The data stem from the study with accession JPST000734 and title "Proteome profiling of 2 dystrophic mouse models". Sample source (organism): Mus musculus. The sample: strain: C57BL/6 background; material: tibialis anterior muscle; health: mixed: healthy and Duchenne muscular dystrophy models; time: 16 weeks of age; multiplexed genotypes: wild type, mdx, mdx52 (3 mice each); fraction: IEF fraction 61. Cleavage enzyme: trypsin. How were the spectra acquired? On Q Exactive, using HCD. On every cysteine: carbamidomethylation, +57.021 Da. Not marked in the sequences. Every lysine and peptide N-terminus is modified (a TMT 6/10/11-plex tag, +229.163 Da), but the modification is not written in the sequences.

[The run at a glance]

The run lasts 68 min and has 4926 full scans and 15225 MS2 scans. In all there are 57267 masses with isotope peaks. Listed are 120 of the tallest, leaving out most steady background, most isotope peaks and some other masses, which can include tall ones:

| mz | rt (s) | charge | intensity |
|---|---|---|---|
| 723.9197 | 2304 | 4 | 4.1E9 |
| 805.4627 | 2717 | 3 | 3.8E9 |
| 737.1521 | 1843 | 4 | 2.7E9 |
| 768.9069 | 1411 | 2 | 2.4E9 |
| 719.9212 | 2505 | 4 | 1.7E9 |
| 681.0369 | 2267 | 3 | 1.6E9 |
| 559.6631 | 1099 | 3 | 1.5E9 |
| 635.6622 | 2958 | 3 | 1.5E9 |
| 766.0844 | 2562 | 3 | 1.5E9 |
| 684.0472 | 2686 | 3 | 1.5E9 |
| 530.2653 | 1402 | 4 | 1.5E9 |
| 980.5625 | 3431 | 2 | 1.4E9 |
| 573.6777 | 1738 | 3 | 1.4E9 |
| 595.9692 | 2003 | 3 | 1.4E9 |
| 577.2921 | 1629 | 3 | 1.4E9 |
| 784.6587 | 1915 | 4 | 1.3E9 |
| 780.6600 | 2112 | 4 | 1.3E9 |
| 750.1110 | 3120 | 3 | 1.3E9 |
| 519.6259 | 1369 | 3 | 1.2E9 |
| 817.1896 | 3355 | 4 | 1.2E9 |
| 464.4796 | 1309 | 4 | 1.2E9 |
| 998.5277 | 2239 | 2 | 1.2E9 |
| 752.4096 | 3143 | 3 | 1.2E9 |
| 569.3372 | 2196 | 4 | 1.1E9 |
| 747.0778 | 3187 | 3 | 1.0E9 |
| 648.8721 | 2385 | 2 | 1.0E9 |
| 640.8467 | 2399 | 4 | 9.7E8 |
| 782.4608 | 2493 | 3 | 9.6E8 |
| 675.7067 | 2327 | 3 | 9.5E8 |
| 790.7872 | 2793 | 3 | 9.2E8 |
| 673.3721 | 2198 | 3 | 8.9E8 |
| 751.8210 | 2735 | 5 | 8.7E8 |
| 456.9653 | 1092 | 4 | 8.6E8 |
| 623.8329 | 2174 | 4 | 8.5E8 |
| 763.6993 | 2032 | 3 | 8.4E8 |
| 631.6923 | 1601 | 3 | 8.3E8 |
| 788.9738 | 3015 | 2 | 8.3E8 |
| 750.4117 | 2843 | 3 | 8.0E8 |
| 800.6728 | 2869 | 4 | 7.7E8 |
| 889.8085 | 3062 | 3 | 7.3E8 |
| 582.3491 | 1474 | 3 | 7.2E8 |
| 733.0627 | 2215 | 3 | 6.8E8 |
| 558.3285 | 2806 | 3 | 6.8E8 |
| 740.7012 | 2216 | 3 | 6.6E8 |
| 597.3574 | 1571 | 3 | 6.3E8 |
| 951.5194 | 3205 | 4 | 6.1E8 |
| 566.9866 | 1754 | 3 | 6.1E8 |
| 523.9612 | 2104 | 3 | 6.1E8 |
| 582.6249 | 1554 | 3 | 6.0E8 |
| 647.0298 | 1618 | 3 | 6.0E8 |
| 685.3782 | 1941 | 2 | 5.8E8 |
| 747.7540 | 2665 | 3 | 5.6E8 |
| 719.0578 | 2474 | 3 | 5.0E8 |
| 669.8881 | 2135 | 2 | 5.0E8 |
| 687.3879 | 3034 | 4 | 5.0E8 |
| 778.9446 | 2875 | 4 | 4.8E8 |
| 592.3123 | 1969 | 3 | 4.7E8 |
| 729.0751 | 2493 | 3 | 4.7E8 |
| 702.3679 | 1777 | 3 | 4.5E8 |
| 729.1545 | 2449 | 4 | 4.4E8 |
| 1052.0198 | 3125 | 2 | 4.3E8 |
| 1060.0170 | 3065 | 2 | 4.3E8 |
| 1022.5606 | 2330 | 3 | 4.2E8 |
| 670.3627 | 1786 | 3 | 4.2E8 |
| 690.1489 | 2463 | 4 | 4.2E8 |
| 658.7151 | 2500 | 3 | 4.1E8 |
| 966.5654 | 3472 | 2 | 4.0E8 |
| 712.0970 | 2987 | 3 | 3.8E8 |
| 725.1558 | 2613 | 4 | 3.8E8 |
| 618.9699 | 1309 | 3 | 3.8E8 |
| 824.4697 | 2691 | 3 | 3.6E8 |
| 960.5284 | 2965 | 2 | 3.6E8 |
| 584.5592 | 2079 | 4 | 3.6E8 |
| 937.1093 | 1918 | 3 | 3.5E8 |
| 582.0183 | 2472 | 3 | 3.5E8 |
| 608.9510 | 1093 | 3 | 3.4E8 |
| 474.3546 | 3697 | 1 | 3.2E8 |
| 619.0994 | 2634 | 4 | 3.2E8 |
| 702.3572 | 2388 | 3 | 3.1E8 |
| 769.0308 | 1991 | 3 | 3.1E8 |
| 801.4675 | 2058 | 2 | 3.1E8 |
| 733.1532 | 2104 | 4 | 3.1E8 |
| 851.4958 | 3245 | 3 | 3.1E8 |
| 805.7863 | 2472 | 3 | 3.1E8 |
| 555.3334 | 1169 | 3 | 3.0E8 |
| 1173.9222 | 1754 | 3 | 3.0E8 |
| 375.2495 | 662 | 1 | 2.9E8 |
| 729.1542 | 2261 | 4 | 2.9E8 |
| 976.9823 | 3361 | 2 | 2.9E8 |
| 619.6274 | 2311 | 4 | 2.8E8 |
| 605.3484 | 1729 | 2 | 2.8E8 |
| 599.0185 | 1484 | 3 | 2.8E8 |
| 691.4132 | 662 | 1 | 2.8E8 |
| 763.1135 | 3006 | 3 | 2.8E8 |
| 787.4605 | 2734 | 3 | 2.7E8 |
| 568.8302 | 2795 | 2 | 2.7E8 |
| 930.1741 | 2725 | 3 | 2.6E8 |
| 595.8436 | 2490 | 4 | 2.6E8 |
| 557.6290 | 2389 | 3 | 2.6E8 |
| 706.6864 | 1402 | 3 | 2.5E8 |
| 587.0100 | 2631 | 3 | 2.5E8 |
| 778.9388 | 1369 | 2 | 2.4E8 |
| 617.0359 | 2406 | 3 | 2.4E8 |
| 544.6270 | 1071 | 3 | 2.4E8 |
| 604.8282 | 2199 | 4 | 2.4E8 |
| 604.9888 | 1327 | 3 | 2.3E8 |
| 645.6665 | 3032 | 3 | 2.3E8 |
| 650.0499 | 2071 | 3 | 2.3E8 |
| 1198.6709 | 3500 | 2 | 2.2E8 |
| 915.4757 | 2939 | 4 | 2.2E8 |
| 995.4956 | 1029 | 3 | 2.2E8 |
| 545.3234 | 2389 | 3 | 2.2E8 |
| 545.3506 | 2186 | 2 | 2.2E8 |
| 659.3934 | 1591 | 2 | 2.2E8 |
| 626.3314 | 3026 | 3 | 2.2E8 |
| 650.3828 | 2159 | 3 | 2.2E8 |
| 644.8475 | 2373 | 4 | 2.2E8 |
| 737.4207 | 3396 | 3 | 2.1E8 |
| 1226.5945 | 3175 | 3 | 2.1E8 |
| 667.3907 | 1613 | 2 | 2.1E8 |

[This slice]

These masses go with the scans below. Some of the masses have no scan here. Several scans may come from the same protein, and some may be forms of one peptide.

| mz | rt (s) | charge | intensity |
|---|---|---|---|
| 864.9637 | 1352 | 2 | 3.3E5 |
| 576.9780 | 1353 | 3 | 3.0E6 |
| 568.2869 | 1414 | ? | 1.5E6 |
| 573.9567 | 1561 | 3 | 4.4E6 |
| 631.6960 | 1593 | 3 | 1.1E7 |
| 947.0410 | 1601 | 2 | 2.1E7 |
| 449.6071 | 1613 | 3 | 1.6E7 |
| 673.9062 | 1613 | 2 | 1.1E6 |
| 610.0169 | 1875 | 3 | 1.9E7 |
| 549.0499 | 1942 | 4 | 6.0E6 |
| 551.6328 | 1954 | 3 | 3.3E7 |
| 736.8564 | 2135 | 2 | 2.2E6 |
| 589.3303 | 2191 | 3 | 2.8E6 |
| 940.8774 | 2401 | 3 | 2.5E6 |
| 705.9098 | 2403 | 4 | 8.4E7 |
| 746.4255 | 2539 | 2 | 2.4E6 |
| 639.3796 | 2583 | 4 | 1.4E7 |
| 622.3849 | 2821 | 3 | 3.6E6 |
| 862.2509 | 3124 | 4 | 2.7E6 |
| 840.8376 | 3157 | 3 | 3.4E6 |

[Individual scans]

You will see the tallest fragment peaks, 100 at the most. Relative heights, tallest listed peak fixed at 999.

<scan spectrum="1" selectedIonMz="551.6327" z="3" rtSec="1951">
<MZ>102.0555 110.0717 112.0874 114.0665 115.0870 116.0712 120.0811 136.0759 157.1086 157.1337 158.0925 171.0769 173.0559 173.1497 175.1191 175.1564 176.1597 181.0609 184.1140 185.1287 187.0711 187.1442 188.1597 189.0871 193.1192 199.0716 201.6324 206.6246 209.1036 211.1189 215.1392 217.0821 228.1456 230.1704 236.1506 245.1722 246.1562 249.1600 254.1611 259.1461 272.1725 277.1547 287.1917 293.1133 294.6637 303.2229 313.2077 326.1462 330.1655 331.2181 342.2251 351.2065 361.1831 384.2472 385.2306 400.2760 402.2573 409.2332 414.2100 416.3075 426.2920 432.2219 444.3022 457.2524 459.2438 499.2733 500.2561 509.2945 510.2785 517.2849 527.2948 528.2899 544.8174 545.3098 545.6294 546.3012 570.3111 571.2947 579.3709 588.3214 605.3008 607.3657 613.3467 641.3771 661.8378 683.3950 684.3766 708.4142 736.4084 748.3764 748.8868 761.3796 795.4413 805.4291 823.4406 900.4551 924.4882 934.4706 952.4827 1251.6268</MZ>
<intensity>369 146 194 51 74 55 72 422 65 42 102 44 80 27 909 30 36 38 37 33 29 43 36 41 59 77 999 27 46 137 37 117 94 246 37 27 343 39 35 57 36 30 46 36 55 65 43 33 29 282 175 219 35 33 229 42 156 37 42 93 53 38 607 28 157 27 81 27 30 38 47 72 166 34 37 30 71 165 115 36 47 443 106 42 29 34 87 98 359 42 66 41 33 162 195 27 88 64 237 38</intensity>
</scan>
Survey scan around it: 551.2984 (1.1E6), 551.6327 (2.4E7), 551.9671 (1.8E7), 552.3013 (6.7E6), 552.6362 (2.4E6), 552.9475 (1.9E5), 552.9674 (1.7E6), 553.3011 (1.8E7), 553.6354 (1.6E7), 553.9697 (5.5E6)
Fragment ions: 102.0555: immonium E, 112.0874: immonium R-NH3, 136.0759: immonium Y, 157.1086: y1-H2O, 157.1337: internal-LA-CO, 158.0925: y1-NH3, 175.1191: y1, 185.1287: internal-LA, 187.0711: internal-AD, 189.0871: internal-ES-CO, 193.1192: y3-NH3^2, 199.0716: internal-ES-H2O, 201.6324: y3^2, 217.0821: internal-ES, 228.1456: internal-AR, 230.1704: intact tag, 249.1600: internal-LY-CO, 259.1461: y4^2, 277.1547: internal-LY, 293.1133: internal-YE, 294.6637: y5^2, 303.2229: a1, 313.2077: y2-H2O, 330.1655: internal-SEL, 331.2181: b1, 351.2065: y6^2, 384.2472: y3-H2O, 385.2306: y3-NH3, 402.2573: y3, 414.2100: internal-ADAR, 416.3075: a2, 426.2920: b2-H2O, 444.3022: b2, 459.2438: y8^2, 499.2733: y4-H2O, 500.2561: y4-NH3, 517.2849: y4, 545.6294: prec-H2O^3, 570.3111: y5-H2O, 571.2947: y5-NH3, 579.3709: a3, 588.3214: y5, 605.3008: y10^2, 607.3657: b3, 661.8378: y11^2, 683.3950: y6-H2O, 684.3766: y6-NH3, 708.4142: a4, 736.4084: b4, 795.4413: a5, 805.4291: b5-H2O, 823.4406: b5, 900.4551: y8-NH3, 924.4882: a6, 934.4706: b6-H2O, 952.4827: b6, 1251.6268: b9
Rank 1: TLYESELADARR, highly likely
Source protein: Lamin-B2 (Lmnb2, P21619)

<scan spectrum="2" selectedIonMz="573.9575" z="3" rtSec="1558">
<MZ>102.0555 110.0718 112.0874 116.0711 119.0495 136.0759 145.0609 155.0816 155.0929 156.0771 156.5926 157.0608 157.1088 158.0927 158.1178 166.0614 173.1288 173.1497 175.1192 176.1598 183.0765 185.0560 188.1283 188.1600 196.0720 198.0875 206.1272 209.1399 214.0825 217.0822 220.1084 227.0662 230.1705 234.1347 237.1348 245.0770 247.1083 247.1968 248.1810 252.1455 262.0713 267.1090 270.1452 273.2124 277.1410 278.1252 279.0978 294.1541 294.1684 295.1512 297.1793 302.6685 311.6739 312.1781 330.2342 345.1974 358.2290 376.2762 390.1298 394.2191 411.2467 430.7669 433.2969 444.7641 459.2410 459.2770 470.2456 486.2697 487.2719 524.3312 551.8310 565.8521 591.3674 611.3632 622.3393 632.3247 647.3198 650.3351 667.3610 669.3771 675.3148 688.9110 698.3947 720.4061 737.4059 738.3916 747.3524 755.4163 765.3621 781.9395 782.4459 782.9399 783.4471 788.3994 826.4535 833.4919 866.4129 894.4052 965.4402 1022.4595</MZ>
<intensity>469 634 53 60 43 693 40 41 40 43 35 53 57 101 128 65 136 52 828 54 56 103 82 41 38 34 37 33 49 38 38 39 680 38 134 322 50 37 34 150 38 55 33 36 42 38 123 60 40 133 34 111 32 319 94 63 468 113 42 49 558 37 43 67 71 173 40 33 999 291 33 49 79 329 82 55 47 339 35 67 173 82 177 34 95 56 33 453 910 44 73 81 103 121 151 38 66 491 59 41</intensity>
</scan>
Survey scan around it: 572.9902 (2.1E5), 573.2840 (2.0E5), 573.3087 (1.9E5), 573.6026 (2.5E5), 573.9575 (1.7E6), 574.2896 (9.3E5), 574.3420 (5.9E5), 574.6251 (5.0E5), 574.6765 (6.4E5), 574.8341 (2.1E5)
Fragment ions: 102.0555: immonium E, 110.0718: immonium H, 112.0874: immonium R-NH3, 136.0759: immonium Y, 145.0609: internal-GS, 156.5926: y2^2, 157.1088: y1-H2O, 158.0927: y1-NH3, 175.1192: y1, 206.1272: y3^2, 209.1399: internal-VH-CO, 217.0822: internal-DE-CO, 227.0662: internal-DE-H2O, 230.1705: intact tag, 237.1348: internal-VH, 245.0770: internal-DE, 279.0978: internal-YD, 294.1684: y2-H2O, 295.1512: y2-NH3, 297.1793: y5-H2O^2, 312.1781: y2, 330.2342: a1, 358.2290: b1, 394.2191: y3-NH3, 411.2467: y3, 459.2770: a2, 470.2456: b2-NH3, 487.2719: b2, 524.3312: y4, 611.3632: y5, 622.3393: a3, 632.3247: b3-H2O, 650.3351: b3, 698.3947: y6, 737.4059: y7-H2O, 738.3916: y7-NH3, 747.3524: b4-H2O, 755.4163: y7, 765.3621: b4, 826.4535: y8, 866.4129: a5, 894.4052: b5, 965.4402: b6, 1022.4595: b7
Rank 1: QEYDEAGSSIVHR, more likely than not

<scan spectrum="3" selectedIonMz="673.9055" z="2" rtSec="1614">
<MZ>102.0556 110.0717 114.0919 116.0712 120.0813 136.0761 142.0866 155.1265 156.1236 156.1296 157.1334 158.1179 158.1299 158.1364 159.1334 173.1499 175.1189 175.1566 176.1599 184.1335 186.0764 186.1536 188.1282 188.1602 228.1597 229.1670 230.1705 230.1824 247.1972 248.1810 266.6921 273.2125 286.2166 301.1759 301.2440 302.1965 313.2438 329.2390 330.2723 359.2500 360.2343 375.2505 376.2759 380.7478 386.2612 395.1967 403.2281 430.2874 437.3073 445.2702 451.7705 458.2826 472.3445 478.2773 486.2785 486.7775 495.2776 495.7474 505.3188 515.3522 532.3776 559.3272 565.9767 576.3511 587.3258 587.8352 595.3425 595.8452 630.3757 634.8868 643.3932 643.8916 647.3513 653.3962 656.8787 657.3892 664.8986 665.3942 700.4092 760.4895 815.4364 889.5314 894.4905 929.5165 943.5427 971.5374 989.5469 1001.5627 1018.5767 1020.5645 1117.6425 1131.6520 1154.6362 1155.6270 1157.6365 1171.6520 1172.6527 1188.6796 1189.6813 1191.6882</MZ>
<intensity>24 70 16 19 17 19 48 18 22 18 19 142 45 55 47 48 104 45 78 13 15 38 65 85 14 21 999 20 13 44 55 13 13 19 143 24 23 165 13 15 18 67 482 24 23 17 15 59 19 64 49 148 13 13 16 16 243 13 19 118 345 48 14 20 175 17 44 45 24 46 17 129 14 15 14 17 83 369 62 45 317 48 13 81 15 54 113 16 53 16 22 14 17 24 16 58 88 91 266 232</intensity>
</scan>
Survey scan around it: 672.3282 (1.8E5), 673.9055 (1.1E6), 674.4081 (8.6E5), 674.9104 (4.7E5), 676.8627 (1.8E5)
Fragment ions: 102.0556: immonium E, 230.1705: intact tag, 301.2440: a1, 329.2390: b1, 359.2500: y1-NH3, 376.2759: y1, 380.7478: y4^2, 430.2874: a2, 445.2702: y5^2, 458.2826: b2, 515.3522: y2-NH3, 532.3776: y2, 559.3272: a3, 587.3258: b3, 630.3757: y3-NH3, 664.8986: prec-H2O^2, 665.3942: prec-NH3^2, 700.4092: b4, 760.4895: y4, 815.4364: b5, 889.5314: y5, 943.5427: a6, 971.5374: b6, 1018.5767: y6
Rank 1: VEELDRK, almost certain
Source protein: Structural maintenance of chromosomes protein 3 (Smc3, Q9CW03)

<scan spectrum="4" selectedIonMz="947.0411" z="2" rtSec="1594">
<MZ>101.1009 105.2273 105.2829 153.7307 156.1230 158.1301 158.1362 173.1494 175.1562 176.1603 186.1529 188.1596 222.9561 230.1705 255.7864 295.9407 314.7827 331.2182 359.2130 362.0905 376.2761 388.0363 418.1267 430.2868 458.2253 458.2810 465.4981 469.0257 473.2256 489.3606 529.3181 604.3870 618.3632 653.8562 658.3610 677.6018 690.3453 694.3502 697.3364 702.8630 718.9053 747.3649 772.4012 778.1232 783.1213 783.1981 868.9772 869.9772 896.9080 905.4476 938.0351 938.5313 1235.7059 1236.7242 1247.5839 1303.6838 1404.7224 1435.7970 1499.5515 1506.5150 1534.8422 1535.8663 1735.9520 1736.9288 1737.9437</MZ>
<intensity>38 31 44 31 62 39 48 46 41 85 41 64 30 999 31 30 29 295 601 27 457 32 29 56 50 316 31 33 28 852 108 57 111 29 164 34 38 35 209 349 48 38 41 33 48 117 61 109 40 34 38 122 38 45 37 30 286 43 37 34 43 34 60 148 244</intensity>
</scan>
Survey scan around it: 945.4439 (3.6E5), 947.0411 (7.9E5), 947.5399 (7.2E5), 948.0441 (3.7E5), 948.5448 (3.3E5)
Fragment ions: 230.1705: intact tag, 331.2182: a1, 359.2130: b1, 376.2761: y1, 430.2868: a2, 458.2810: b2, 489.3606: y2, 529.3181: b3, 604.3870: y3, 618.3632: y6^2, 658.3610: b4, 694.3502: b8-NH3^2, 702.8630: b8^2, 747.3649: internal-NCKD, 772.4012: b5, 938.0351: prec-H2O^2, 938.5313: prec-NH3^2, 1404.7224: b8, 1435.7970: y8
Rank 1: EVAENCKDIK, almost certain
Source protein: Isocitrate dehydrogenase [NAD] subunit alpha, mitochondrial (Idh3a, Q9D6R2)

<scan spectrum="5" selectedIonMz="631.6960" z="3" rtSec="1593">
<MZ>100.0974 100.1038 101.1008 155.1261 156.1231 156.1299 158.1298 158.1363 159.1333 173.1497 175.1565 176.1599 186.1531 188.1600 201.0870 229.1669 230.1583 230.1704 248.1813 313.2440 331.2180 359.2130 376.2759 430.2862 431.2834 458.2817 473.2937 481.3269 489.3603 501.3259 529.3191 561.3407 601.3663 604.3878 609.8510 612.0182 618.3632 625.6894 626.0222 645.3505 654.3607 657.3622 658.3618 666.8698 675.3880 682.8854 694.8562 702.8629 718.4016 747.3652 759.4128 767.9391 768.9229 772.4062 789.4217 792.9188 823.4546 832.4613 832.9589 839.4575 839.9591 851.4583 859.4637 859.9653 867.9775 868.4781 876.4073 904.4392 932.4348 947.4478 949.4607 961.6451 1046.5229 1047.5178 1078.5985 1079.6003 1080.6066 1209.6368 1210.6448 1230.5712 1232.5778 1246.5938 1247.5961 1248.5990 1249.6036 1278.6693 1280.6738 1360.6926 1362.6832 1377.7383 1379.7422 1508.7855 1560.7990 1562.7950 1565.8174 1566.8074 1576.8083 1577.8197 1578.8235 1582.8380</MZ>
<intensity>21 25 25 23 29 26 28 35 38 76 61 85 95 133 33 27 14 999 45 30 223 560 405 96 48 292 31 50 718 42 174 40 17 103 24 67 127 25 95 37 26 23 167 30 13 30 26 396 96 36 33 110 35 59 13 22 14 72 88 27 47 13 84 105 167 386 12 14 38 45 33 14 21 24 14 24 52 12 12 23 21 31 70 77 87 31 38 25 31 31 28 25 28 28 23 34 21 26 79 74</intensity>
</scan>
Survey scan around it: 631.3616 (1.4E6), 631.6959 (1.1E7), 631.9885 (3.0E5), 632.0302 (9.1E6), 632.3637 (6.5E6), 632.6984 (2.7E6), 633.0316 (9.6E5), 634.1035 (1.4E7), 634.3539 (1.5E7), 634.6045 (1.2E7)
The same neutral mass as scan 4, in a different charge state and at about the same time. Shared peaks include scan 4's b3, b4, b5, b8^2, y1, y2, y3 and y6^2.
Fragment ions: 201.0870: internal-AE, 230.1704: intact tag, 331.2180: a1, 359.2130: b1, 376.2759: y1, 430.2862: a2, 458.2817: b2, 473.2937: internal-KD, 481.3269: y4^2, 489.3603: y2, 501.3259: a3, 529.3191: b3, 561.3407: y5^2, 604.3878: y3, 609.8510: y6-NH3^2, 618.3632: y6^2, 625.6894: prec-H2O^3, 626.0222: prec-NH3^3, 645.3505: b7^2, 658.3618: b4, 682.8854: y7^2, 702.8629: b8^2, 718.4016: y8^2, 747.3652: internal-NCKD, 759.4128: b9^2, 767.9391: y9^2, 772.4062: b5, 904.4392: a6, 932.4348: b6, 961.6451: y4
Rank 1: EVAENCKDIK, almost certain
Source protein: Isocitrate dehydrogenase [NAD] subunit alpha, mitochondrial (Idh3a, Q9D6R2)

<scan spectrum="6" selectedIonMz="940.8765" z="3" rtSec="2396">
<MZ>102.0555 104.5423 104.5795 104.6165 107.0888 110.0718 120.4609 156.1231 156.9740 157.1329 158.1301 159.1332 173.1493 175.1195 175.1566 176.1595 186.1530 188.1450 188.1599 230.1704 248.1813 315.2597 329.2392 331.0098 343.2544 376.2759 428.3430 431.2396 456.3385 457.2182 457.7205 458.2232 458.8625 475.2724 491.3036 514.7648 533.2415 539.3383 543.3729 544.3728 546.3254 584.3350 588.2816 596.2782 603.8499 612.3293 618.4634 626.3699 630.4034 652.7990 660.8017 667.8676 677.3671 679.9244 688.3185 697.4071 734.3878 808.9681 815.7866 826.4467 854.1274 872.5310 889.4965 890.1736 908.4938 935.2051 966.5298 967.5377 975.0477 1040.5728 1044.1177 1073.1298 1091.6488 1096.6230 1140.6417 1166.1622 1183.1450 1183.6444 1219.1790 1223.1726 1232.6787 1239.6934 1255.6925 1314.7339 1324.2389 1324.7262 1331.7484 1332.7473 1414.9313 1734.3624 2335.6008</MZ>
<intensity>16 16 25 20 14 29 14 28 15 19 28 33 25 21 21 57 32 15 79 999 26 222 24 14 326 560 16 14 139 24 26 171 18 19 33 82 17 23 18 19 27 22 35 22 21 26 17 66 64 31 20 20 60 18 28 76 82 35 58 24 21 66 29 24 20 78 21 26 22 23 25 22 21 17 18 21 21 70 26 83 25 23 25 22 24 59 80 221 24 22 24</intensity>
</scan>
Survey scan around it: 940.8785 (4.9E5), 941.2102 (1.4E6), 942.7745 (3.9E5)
Fragment ions: 102.0555: immonium E, 230.1704: intact tag, 315.2597: a1, 343.2544: b1, 376.2759: y1, 428.3430: a2, 456.3385: b2, 458.2232: internal-SIEQ, 491.3036: y2, 543.3729: b3, 546.3254: y6^2, 630.4034: b4, 667.8676: y8^2, 677.3671: y4, 734.3878: y5, 872.5310: b6, 935.2051: prec-NH3^3, 966.5298: y11-NH3^2, 975.0477: y11^2, 1044.1177: b12^2, 1091.6488: y6, 1183.1450: y15^2, 1223.1726: b16^2, 1239.6934: y16^2
Rank 1: IISSIEQKEENKGGEDK, almost certain
Source protein: 14-3-3 protein epsilon (Ywhae, P62259)

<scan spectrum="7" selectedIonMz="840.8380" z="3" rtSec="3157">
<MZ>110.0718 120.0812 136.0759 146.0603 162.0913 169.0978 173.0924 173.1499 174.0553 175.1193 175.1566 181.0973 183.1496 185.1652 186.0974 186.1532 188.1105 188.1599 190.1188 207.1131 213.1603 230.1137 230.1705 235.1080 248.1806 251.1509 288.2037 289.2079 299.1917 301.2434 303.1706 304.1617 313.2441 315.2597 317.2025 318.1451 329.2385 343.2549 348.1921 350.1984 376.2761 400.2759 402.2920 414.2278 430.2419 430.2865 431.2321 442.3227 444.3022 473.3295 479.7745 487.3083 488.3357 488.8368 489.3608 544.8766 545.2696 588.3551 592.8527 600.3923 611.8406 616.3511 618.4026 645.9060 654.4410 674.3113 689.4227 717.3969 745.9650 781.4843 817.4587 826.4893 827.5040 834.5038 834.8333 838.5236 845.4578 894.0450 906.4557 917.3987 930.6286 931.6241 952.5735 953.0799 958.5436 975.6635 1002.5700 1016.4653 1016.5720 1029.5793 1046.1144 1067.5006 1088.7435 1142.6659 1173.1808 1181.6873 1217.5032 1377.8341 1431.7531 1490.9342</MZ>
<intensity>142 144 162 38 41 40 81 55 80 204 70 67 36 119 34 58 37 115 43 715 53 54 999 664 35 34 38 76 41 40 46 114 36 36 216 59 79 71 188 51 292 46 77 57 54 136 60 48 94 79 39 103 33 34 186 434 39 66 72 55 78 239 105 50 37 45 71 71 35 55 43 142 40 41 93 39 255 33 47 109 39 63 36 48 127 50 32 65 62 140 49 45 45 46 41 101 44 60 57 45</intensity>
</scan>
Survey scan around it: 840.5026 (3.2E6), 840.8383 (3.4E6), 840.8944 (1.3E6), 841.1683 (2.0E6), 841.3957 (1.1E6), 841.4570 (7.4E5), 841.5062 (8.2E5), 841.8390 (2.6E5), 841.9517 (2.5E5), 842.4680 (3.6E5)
Fragment ions: 230.1705: intact tag, 289.2079: a1, 317.2025: b1, 376.2761: y1, 402.2920: a2, 430.2865: b2, 487.3083: b3, 488.3357: y4^2, 488.8368: y4^2 isotope, 489.3608: y2, 544.8766: y5^2, 588.3551: a4, 600.3923: y3-H2O, 616.3511: b4, 618.4026: y3, 645.9060: y7^2, 689.4227: y8^2, 717.3969: b5, 745.9650: y9^2, 781.4843: y10^2, 817.4587: a6, 834.5038: prec-H2O^3, 834.8333: prec-NH3^3, 845.4578: b6, 952.5735: y13^2, 953.0799: y13^2 isotope, 958.5436: b7, 975.6635: y4, 1029.5793: b8, 1088.7435: y5, 1142.6659: b9, 1377.8341: y8, 1431.7531: b12, 1490.9342: y9
Rank 1: SLGETQLALSSDLKELK as its M+1 isotope, almost certain
Source protein: Cytoskeleton-associated protein 4 (Ckap4, Q8BMK4)

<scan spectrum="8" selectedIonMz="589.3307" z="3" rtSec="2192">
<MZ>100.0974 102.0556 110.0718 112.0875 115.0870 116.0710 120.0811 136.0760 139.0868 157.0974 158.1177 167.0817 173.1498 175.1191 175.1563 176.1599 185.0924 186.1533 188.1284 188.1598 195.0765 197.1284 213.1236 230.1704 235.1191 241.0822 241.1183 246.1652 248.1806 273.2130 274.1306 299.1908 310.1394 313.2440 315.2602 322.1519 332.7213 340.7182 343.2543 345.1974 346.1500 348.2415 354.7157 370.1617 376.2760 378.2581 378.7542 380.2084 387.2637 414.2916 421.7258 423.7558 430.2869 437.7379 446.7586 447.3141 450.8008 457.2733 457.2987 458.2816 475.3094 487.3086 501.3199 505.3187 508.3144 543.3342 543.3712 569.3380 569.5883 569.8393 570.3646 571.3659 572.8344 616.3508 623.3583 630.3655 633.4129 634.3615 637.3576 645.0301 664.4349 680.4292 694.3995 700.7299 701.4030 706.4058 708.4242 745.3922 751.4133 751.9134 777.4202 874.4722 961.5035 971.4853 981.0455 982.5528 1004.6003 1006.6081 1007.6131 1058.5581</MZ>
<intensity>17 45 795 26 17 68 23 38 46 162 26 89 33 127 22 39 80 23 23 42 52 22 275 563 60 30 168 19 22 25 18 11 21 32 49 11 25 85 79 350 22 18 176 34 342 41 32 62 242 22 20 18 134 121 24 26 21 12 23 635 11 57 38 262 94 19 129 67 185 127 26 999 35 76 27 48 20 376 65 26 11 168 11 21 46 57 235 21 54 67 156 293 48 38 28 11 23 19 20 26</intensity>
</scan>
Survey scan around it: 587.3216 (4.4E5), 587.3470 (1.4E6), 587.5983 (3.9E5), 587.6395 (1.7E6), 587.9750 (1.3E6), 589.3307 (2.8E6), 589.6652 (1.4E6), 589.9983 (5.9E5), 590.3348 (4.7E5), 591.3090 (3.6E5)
Fragment ions: 102.0556: immonium E, 110.0718: immonium H, 157.0974: internal-PS-CO, 167.0817: internal-PS-H2O, 185.0924: internal-PS, 213.1236: internal-PE(+14.02)-CO, 230.1704: intact tag, 235.1191: internal-HP, 241.1183: internal-PE(+14.02), 322.1519: internal-HPS, 345.1974: b1, 354.7157: b4^2, 370.1617: internal-PE(+14.02)E, 376.2760: y1, 380.2084: y4-H2O^2, 430.2869: a2, 437.7379: y5^2, 446.7586: b6^2, 458.2816: b2, 487.3086: y2-H2O, 505.3187: y2, 543.3712: a3, 571.3659: b3, 616.3508: y3-H2O, 634.3615: y3, 680.4292: a4, 708.4242: b4, 777.4202: y4, 874.4722: y5, 961.5035: y6, 1058.5581: y7
Rank 1: DLLHPSPE(+14.02)EEK, highly likely
Source protein: Small ribosomal subunit protein eS27 (Rps27, Q6ZWU9)

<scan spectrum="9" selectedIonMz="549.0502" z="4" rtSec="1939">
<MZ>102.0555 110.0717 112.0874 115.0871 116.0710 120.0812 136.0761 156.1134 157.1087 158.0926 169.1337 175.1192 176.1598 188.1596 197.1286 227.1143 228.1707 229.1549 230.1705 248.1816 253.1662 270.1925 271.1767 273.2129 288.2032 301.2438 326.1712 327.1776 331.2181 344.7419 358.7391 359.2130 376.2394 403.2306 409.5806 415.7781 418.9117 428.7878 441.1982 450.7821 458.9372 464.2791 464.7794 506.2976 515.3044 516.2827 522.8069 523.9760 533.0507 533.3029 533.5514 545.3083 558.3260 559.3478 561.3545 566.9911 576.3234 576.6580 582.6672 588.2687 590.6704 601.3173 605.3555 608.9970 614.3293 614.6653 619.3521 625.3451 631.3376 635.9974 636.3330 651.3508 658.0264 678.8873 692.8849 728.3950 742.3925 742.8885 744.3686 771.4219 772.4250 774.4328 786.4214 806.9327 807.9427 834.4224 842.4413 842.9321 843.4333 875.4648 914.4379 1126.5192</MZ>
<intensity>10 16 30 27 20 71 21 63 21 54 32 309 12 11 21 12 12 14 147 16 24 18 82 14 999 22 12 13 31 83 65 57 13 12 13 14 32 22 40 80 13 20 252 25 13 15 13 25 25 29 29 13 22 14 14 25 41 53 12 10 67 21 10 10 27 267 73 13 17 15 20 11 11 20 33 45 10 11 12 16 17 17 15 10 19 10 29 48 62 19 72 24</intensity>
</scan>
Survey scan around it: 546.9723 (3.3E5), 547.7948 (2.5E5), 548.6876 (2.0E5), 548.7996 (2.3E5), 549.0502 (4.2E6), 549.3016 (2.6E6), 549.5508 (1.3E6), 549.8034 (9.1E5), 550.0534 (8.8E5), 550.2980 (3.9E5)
Fragment ions: 102.0555: immonium E, 112.0874: immonium R-NH3, 120.0812: immonium F, 157.1087: y1-H2O, 158.0926: y1-NH3, 169.1337: internal-PV-CO, 175.1192: y1, 197.1286: internal-PV, 230.1705: intact tag, 270.1925: y2-H2O, 271.1767: y2-NH3, 288.2032: y2, 326.1712: internal-PVE, 331.2181: a1, 358.7391: b2^2, 359.2130: b1, 403.2306: y3, 441.1982: internal-PVED, 464.7794: b4^2, 516.2827: y8^2, 533.0507: prec-CH4SO^4, 533.3029: prec-CH4SO^4 isotope, 533.5514: prec-CH4SO^4 2nd isotope, 631.3376: y5, 635.9974: b12^3, 636.3330: b12^3 isotope, 651.3508: b7-NH3^2, 728.3950: y6, 875.4648: y7
Rank 1: EKPDM(+15.99)SRFPVEDIR, almost certain
Source protein: Translation factor Guf1, mitochondrial (Guf1, Q8C3X4)

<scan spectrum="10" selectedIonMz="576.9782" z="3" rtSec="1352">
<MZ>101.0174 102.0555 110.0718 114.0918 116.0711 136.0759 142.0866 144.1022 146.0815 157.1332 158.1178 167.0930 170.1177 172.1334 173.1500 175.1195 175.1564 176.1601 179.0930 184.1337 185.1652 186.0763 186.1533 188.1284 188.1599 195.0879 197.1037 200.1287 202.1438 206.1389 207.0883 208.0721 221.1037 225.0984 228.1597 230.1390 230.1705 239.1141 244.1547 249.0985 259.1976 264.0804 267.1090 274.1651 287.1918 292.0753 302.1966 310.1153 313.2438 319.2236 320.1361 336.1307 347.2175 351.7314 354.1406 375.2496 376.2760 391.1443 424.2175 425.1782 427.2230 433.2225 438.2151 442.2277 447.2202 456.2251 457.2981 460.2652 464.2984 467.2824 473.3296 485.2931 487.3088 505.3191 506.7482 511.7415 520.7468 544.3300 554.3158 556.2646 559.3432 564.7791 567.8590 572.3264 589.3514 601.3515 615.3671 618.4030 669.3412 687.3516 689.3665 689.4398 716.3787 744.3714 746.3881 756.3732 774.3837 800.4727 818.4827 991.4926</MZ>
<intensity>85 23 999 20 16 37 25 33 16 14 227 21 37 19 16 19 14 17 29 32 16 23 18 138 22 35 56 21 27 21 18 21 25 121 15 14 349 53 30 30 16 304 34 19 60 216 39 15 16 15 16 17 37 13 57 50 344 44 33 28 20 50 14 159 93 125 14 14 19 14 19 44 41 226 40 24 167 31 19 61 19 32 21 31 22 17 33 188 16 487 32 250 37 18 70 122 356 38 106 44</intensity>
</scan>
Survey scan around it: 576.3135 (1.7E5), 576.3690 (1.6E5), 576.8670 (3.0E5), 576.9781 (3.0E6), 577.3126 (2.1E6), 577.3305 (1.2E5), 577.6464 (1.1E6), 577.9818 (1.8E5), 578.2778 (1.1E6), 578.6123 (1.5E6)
Fragment ions: 102.0555: immonium E, 110.0718: immonium H, 197.1037: internal-SH-CO, 207.0883: internal-SH-H2O, 225.0984: internal-SH, 230.1705: intact tag, 239.1141: internal-HE-CO, 244.1547: y2-H2O^2, 249.0985: internal-HE-H2O, 259.1976: a1, 267.1090: internal-HE, 287.1918: b1, 336.1307: internal-SHE-H2O, 354.1406: internal-SHE, 376.2760: y1, 391.1443: internal-TSDS, 425.1782: internal-SHEA, 447.2202: b7-H2O^2, 456.2251: b7^2, 457.2981: a3, 467.2824: b3-H2O, 485.2931: b3, 487.3088: y2-H2O, 505.3191: y2, 511.7415: b8-H2O^2, 520.7468: b8^2, 544.3300: a4, 554.3158: b4-H2O, 556.2646: b9^2, 572.3264: b4, 618.4030: y3, 669.3412: b5-H2O, 687.3516: b5, 689.4398: y4, 746.3881: a6, 756.3732: b6-H2O, 774.3837: b6, 800.4727: y5-H2O, 818.4827: y5
Rank 1: GPTSDSHEALEK, almost certain
Source protein: TRIO and F-actin-binding protein (Triobp, Q99KW3)

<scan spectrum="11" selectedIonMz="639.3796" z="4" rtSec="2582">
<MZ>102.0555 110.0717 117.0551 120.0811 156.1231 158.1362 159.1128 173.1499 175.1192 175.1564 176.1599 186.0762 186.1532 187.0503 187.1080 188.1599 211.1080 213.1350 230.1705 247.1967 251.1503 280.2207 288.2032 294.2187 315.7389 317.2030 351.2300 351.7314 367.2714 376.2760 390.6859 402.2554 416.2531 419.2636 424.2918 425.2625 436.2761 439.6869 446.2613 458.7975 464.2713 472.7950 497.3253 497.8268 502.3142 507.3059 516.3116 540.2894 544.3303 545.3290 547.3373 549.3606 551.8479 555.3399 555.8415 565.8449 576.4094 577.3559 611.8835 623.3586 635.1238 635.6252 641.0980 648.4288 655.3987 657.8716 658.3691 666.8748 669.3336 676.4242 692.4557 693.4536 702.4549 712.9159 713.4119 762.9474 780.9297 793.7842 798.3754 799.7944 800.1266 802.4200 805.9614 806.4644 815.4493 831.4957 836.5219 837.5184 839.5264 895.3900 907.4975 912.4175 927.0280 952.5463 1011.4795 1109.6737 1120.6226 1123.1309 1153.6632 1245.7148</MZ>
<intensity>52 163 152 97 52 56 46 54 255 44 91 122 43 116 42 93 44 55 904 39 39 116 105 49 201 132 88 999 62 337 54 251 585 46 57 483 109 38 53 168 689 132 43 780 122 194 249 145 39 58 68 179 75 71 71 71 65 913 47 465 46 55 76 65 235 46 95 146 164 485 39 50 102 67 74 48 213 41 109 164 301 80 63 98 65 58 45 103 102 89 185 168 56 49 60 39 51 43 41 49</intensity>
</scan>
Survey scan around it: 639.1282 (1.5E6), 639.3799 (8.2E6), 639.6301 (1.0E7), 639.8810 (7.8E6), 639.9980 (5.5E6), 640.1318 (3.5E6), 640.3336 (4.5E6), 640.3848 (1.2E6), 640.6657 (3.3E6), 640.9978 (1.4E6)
Fragment ions: 102.0555: immonium E, 120.0811: immonium F, 230.1705: intact tag, 294.2187: b1^2, 351.7314: b2^2, 367.2714: y2^2, 376.2760: y1, 416.2531: b3^2, 424.2918: y3^2, 472.7950: b4^2, 497.8268: y4^2, 507.3059: b5-H2O^2, 516.3116: b5^2, 555.3399: y5^2, 555.8415: y5^2 isotope, 565.8449: b6^2, 611.8835: y6^2, 623.3586: b7^2, 635.1238: prec-NH3^4, 655.3987: y7^2, 657.8716: b8-H2O^2, 666.8748: b8^2, 702.4549: b2, 712.9159: y8^2, 713.4119: y8^2 isotope, 780.9297: b10^2, 805.9614: y10^2, 806.4644: y10^2 isotope, 831.4957: b3, 927.0280: y12^2, 1109.6737: y5, 1245.7148: b7
Rank 1: KDEISVDSLDFNKK, almost certain
Source protein: Serine/threonine-protein phosphatase 2A 55 kDa regulatory subunit B alpha isoform (Ppp2r2a, Q6P1F6) (or a close relative)

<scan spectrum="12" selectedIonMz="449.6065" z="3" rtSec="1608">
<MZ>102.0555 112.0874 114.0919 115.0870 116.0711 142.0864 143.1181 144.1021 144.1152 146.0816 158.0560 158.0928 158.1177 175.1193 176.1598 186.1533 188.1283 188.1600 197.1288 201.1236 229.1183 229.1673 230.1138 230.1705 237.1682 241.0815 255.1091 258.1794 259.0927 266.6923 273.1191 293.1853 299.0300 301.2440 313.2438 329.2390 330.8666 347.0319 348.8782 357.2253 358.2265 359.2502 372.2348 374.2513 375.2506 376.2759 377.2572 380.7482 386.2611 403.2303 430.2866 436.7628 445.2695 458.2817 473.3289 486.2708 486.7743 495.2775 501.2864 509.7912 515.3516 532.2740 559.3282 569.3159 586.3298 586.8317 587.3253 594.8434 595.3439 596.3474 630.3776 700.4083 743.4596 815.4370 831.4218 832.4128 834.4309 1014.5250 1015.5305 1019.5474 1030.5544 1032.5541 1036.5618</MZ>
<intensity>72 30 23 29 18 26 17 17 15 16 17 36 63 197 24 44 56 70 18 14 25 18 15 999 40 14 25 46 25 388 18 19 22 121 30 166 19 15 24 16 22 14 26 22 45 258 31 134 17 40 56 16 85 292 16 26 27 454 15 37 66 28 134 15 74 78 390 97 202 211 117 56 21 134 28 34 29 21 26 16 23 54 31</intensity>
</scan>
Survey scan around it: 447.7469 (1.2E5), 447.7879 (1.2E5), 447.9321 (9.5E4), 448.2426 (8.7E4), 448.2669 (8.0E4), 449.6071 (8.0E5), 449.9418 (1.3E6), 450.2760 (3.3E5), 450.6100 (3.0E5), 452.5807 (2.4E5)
Same neutral mass as scan 3, at another charge and at about the same time. Shared peaks include that scan's b1, b2, b3, b4, b5, y1, y4^2 and y5^2.
Fragment ions: 102.0555: immonium E, 112.0874: immonium R-NH3, 201.1236: internal-LD-CO, 229.1183: internal-LD, 230.1705: intact tag, 241.0815: internal-EE-H2O, 258.1794: y2-NH3^2, 259.0927: internal-EE, 266.6923: y2^2, 301.2440: a1, 329.2390: b1, 359.2502: y1-NH3, 372.2348: y4-NH3^2, 376.2759: y1, 380.7482: y4^2, 430.2866: a2, 445.2695: y5^2, 458.2817: b2, 486.2708: b6^2, 486.7743: b6^2 isotope, 509.7912: y6^2, 515.3516: y2-NH3, 559.3282: a3, 569.3159: b3-H2O, 587.3253: b3, 630.3776: y3-NH3, 700.4083: b4, 743.4596: y4-NH3, 815.4370: b5
Rank 1: VEELDRK, almost certain
Source protein: Structural maintenance of chromosomes protein 3 (Smc3, Q9CW03)

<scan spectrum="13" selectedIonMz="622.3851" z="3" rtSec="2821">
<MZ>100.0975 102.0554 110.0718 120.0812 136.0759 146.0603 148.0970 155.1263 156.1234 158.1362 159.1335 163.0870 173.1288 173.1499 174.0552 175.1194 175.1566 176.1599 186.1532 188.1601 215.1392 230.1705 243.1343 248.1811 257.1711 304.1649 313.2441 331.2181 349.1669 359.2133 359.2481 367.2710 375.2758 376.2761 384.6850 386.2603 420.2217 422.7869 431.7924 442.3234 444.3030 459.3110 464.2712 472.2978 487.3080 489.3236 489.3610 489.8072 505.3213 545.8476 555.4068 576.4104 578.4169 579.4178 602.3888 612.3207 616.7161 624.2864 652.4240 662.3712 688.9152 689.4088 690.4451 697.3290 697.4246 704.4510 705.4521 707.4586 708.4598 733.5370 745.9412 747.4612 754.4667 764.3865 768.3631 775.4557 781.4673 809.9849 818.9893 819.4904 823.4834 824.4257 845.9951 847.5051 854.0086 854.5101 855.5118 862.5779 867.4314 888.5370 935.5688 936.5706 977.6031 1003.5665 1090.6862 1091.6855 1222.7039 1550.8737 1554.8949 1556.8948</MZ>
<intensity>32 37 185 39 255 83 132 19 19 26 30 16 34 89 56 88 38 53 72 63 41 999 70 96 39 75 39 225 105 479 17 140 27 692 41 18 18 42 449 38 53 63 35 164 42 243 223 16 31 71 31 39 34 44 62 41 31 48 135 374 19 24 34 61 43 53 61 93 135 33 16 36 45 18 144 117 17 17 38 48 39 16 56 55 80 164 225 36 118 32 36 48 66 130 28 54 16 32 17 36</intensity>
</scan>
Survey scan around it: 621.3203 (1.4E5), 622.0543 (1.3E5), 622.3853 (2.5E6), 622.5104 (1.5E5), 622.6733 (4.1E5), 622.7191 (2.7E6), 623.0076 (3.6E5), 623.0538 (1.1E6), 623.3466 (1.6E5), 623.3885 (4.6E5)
Fragment ions: 102.0554: immonium E, 230.1705: intact tag, 331.2181: a1, 359.2133: b1, 359.2481: y1-NH3, 367.2710: y2^2, 376.2761: y1, 422.7869: y3-H2O^2, 431.7924: y3^2, 444.3030: a2, 472.2978: b2, 545.8476: y5^2, 602.3888: y6^2, 662.3712: b3, 688.9152: y7-NH3^2, 697.4246: y7^2, 733.5370: y2, 747.4612: a4, 775.4557: b4, 862.5779: y3, 888.5370: b5, 977.6031: y4, 1003.5665: b6, 1090.6862: y5
Rank 1: ELW(+3.99)IIDEKK, highly likely
Source protein: Electron transfer flavoprotein-ubiquinone oxidoreductase, mitochondrial (Etfdh, Q921G7)

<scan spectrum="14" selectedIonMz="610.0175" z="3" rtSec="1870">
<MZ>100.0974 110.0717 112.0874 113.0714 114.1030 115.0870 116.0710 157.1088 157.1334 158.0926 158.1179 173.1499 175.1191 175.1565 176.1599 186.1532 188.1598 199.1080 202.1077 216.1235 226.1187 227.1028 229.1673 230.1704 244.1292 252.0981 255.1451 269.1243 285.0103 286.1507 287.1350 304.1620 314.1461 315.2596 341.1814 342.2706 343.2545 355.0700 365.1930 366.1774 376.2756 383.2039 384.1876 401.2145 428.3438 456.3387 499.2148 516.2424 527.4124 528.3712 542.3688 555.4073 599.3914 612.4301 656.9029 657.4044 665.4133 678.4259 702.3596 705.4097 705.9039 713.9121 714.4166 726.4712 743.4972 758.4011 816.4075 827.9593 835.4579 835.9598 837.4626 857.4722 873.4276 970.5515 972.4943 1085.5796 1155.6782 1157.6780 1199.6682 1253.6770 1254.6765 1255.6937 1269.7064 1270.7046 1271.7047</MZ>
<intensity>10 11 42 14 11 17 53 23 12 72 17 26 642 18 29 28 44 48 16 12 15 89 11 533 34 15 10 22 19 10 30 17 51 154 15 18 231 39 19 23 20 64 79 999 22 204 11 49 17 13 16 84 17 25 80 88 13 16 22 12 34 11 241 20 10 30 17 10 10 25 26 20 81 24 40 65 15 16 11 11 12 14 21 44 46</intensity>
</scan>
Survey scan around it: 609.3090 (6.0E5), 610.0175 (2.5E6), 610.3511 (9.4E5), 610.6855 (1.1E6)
Fragment ions: 112.0874: immonium R-NH3, 157.1088: y1-H2O, 158.0926: y1-NH3, 175.1191: y1, 199.1080: internal-PE-CO, 227.1028: internal-PE, 230.1704: intact tag, 286.1507: y2-H2O, 287.1350: y2-NH3, 304.1620: y2, 315.2596: a1, 343.2545: b1, 383.2039: y3-H2O, 384.1876: y3-NH3, 401.2145: y3, 428.3438: a2, 456.3387: b2, 499.2148: y4-NH3, 516.2424: y4, 527.4124: a3, 542.3688: b6^2, 555.4073: b3, 599.3914: b7^2, 612.4301: b4, 656.9029: b8^2, 657.4044: b8^2 isotope, 702.3596: internal-KNDD, 705.4097: b9-H2O^2, 705.9039: b9-NH3^2, 714.4166: b9^2, 726.4712: b5
Rank 1: ILVGNKNDDPER, almost certain
Source protein: Ras-related protein Rab-35 (Rab35, Q6PHN9)

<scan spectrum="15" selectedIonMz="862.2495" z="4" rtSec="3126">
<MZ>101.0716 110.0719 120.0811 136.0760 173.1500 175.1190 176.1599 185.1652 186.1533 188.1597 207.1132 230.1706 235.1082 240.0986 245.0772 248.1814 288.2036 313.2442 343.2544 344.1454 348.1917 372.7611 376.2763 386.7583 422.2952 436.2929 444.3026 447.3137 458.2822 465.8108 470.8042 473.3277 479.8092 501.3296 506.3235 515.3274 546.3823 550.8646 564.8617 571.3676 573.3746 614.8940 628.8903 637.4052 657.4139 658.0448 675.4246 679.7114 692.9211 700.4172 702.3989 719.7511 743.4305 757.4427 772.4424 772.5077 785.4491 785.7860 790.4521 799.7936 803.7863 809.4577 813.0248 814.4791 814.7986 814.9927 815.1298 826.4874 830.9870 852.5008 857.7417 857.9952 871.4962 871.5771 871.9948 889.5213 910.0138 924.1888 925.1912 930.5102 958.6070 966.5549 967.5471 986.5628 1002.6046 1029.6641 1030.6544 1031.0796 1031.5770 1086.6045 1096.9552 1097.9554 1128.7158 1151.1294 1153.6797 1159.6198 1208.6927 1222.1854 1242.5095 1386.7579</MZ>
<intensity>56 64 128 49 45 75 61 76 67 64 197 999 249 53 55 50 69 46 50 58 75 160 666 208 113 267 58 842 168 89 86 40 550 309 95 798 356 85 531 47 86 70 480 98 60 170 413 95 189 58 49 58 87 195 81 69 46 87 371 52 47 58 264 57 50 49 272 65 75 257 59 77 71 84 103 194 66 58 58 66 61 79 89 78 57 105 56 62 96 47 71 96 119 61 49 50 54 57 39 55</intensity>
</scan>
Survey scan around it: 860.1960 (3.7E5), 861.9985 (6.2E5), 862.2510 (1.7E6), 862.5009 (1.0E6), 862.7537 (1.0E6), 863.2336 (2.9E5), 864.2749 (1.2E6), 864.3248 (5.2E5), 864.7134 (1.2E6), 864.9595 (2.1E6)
Fragment ions: 101.0716: immonium Q, 230.1706: intact tag, 245.0772: internal-DE, 344.1454: internal-VDE, 376.2763: y1, 386.7583: b4^2, 436.2929: b5^2, 447.3137: y2, 470.8042: b6-H2O^2, 479.8092: b6^2, 506.3235: b7-H2O^2, 515.3274: b7^2, 546.3823: y3, 564.8617: b8^2, 628.8903: b9^2, 657.4139: y4-H2O, 675.4246: y4, 692.9211: b10^2, 700.4172: b14^3, 743.4305: b15^3, 757.4427: b11^2, 772.4424: b16^3, 772.5077: b4, 790.4521: y5, 815.1298: b18^3, 852.5008: y12^2, 857.7417: prec-NH3^4, 857.9952: prec-NH3^4 isotope, 871.4962: b13^2, 871.5771: b5, 871.9948: b13^2 isotope, 889.5213: y6, 910.0138: y13^2, 924.1888: b21^3, 958.6070: b6, 966.5549: y14^2, 1002.6046: y7, 1031.0796: y15^2, 1031.5770: y15^2 isotope, 1086.6045: y16-NH3^2, 1128.7158: b8, 1222.1854: b18^2
Rank 1: GKGAVSAVQQELDKESGALVDEVAK as its M+1 isotope, almost certain
Source protein: Methionine aminopeptidase 2 (Metap2, O08663)

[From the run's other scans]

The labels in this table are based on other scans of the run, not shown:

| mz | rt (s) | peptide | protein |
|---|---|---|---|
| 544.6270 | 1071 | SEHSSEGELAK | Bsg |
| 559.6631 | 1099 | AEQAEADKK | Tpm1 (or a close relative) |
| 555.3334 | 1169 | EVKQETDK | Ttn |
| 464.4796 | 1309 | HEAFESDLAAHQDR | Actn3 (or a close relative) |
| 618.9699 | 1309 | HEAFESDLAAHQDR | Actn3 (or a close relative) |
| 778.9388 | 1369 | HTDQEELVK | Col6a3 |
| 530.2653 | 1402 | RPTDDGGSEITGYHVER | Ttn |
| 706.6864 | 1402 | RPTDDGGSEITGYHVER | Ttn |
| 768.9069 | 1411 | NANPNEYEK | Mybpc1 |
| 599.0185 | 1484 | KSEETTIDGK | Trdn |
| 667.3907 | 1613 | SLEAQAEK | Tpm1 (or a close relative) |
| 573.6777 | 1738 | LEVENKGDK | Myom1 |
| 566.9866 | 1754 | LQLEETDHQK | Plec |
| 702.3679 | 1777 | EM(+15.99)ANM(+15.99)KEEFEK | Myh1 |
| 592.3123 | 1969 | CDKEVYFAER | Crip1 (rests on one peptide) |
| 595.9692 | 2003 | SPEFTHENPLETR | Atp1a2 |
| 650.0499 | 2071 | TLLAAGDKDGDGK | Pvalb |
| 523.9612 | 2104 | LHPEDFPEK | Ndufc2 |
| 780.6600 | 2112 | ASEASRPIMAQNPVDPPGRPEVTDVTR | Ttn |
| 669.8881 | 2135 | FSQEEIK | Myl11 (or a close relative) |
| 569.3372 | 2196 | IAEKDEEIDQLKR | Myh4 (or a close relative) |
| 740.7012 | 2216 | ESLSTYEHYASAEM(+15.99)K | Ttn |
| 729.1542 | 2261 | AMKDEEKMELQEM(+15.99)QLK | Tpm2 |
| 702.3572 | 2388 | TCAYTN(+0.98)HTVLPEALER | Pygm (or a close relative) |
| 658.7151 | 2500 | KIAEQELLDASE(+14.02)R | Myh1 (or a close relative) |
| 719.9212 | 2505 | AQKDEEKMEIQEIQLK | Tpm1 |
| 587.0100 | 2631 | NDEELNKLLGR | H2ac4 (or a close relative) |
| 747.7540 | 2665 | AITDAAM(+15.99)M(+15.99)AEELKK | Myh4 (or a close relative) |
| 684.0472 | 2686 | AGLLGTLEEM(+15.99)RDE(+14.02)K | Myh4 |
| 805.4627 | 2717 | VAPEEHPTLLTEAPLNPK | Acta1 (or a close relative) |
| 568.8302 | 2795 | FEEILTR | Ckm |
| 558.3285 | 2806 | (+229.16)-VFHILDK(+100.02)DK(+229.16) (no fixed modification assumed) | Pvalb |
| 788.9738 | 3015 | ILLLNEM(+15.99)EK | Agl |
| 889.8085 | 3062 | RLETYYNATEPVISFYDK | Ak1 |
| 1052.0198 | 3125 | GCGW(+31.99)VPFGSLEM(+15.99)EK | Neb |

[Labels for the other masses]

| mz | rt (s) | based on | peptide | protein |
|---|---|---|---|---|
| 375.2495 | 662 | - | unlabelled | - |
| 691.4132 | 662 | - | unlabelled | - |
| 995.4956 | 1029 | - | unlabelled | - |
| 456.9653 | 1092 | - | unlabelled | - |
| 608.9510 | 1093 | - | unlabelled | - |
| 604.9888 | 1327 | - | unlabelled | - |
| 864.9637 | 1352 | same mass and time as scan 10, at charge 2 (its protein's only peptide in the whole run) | GPTSDSHEALEK | Triobp (rests on one peptide) |
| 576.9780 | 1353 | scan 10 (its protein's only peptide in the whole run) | GPTSDSHEALEK | Triobp (rests on one peptide) |
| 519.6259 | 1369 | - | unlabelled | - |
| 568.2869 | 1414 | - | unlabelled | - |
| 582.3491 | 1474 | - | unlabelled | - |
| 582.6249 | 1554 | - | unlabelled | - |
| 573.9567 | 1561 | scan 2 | QEYDEAGSSIVHR (uncertain) | - |
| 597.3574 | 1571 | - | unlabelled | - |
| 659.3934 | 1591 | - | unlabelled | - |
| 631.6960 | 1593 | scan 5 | EVAENCKDIK | Idh3a |
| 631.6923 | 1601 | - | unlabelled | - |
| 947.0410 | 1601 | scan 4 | EVAENCKDIK | Idh3a |
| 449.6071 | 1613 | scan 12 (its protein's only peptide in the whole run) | VEELDRK | Smc3 (rests on one peptide) |
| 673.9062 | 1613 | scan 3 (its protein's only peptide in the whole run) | VEELDRK | Smc3 (rests on one peptide) |
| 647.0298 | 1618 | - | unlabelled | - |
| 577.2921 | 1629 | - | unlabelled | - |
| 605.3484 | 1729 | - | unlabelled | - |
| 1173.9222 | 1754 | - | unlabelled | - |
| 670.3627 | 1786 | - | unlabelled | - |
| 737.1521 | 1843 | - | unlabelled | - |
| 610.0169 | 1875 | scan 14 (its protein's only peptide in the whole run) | ILVGNKNDDPER | Rab35 (rests on one peptide) |
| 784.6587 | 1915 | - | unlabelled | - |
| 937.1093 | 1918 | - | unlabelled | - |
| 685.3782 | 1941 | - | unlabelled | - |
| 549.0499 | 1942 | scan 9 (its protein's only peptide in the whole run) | EKPDM(+15.99)SRFPVEDIR | Guf1 (rests on one peptide) |
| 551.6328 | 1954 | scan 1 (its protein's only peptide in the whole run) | TLYESELADARR | Lmnb2 (rests on one peptide) |
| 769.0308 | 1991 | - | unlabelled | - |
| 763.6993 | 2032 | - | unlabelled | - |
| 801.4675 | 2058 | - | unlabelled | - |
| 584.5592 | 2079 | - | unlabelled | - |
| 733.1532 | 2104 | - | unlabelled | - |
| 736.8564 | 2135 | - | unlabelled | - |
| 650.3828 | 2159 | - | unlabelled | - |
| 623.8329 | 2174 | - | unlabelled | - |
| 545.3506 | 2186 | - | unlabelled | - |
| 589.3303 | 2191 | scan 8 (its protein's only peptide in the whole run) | DLLHPSPE(+14.02)EEK | Rps27 (rests on one peptide) |
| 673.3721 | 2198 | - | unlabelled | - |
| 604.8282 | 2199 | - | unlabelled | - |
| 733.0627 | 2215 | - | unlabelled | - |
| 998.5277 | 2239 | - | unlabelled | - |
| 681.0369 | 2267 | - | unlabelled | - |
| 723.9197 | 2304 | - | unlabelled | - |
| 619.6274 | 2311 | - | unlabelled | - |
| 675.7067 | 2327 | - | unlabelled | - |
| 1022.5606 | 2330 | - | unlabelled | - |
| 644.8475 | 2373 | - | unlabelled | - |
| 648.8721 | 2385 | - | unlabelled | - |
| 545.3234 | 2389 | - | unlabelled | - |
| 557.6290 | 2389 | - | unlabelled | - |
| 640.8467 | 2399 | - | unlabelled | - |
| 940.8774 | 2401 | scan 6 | IISSIEQKEENKGGEDK | Ywhae |
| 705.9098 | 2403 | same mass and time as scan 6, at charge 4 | IISSIEQKEENKGGEDK | Ywhae |
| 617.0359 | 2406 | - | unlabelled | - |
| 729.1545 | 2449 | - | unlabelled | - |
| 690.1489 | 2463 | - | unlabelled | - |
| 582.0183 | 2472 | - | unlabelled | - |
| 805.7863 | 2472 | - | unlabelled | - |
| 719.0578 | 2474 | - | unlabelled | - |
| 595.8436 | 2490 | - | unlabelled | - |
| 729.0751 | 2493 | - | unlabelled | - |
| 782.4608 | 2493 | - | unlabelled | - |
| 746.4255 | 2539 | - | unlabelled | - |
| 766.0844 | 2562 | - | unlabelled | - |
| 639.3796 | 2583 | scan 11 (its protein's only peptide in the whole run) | KDEISVDSLDFNKK | Ppp2r2a (or a close relative) (rests on one peptide) |
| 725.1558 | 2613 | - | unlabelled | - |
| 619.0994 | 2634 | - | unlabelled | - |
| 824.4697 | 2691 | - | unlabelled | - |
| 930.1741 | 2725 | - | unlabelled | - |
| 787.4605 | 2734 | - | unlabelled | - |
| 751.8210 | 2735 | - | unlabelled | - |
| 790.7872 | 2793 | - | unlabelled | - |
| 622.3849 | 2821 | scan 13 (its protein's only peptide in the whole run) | ELW(+3.99)IIDEKK | Etfdh (rests on one peptide) |
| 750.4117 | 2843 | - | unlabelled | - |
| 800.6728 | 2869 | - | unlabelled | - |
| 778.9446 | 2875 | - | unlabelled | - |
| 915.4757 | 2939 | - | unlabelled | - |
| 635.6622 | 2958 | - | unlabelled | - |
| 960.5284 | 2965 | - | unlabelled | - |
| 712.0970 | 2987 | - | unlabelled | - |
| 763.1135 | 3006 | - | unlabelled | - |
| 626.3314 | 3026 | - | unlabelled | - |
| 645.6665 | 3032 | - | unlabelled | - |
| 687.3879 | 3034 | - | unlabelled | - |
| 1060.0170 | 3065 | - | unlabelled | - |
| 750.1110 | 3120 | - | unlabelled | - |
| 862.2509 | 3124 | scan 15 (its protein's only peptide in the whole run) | GKGAVSAVQQELDKESGALVDEVAK as its M+1 isotope | Metap2 (rests on one peptide) |
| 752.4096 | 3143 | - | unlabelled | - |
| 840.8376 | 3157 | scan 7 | SLGETQLALSSDLKELK as its M+1 isotope | Ckap4 |
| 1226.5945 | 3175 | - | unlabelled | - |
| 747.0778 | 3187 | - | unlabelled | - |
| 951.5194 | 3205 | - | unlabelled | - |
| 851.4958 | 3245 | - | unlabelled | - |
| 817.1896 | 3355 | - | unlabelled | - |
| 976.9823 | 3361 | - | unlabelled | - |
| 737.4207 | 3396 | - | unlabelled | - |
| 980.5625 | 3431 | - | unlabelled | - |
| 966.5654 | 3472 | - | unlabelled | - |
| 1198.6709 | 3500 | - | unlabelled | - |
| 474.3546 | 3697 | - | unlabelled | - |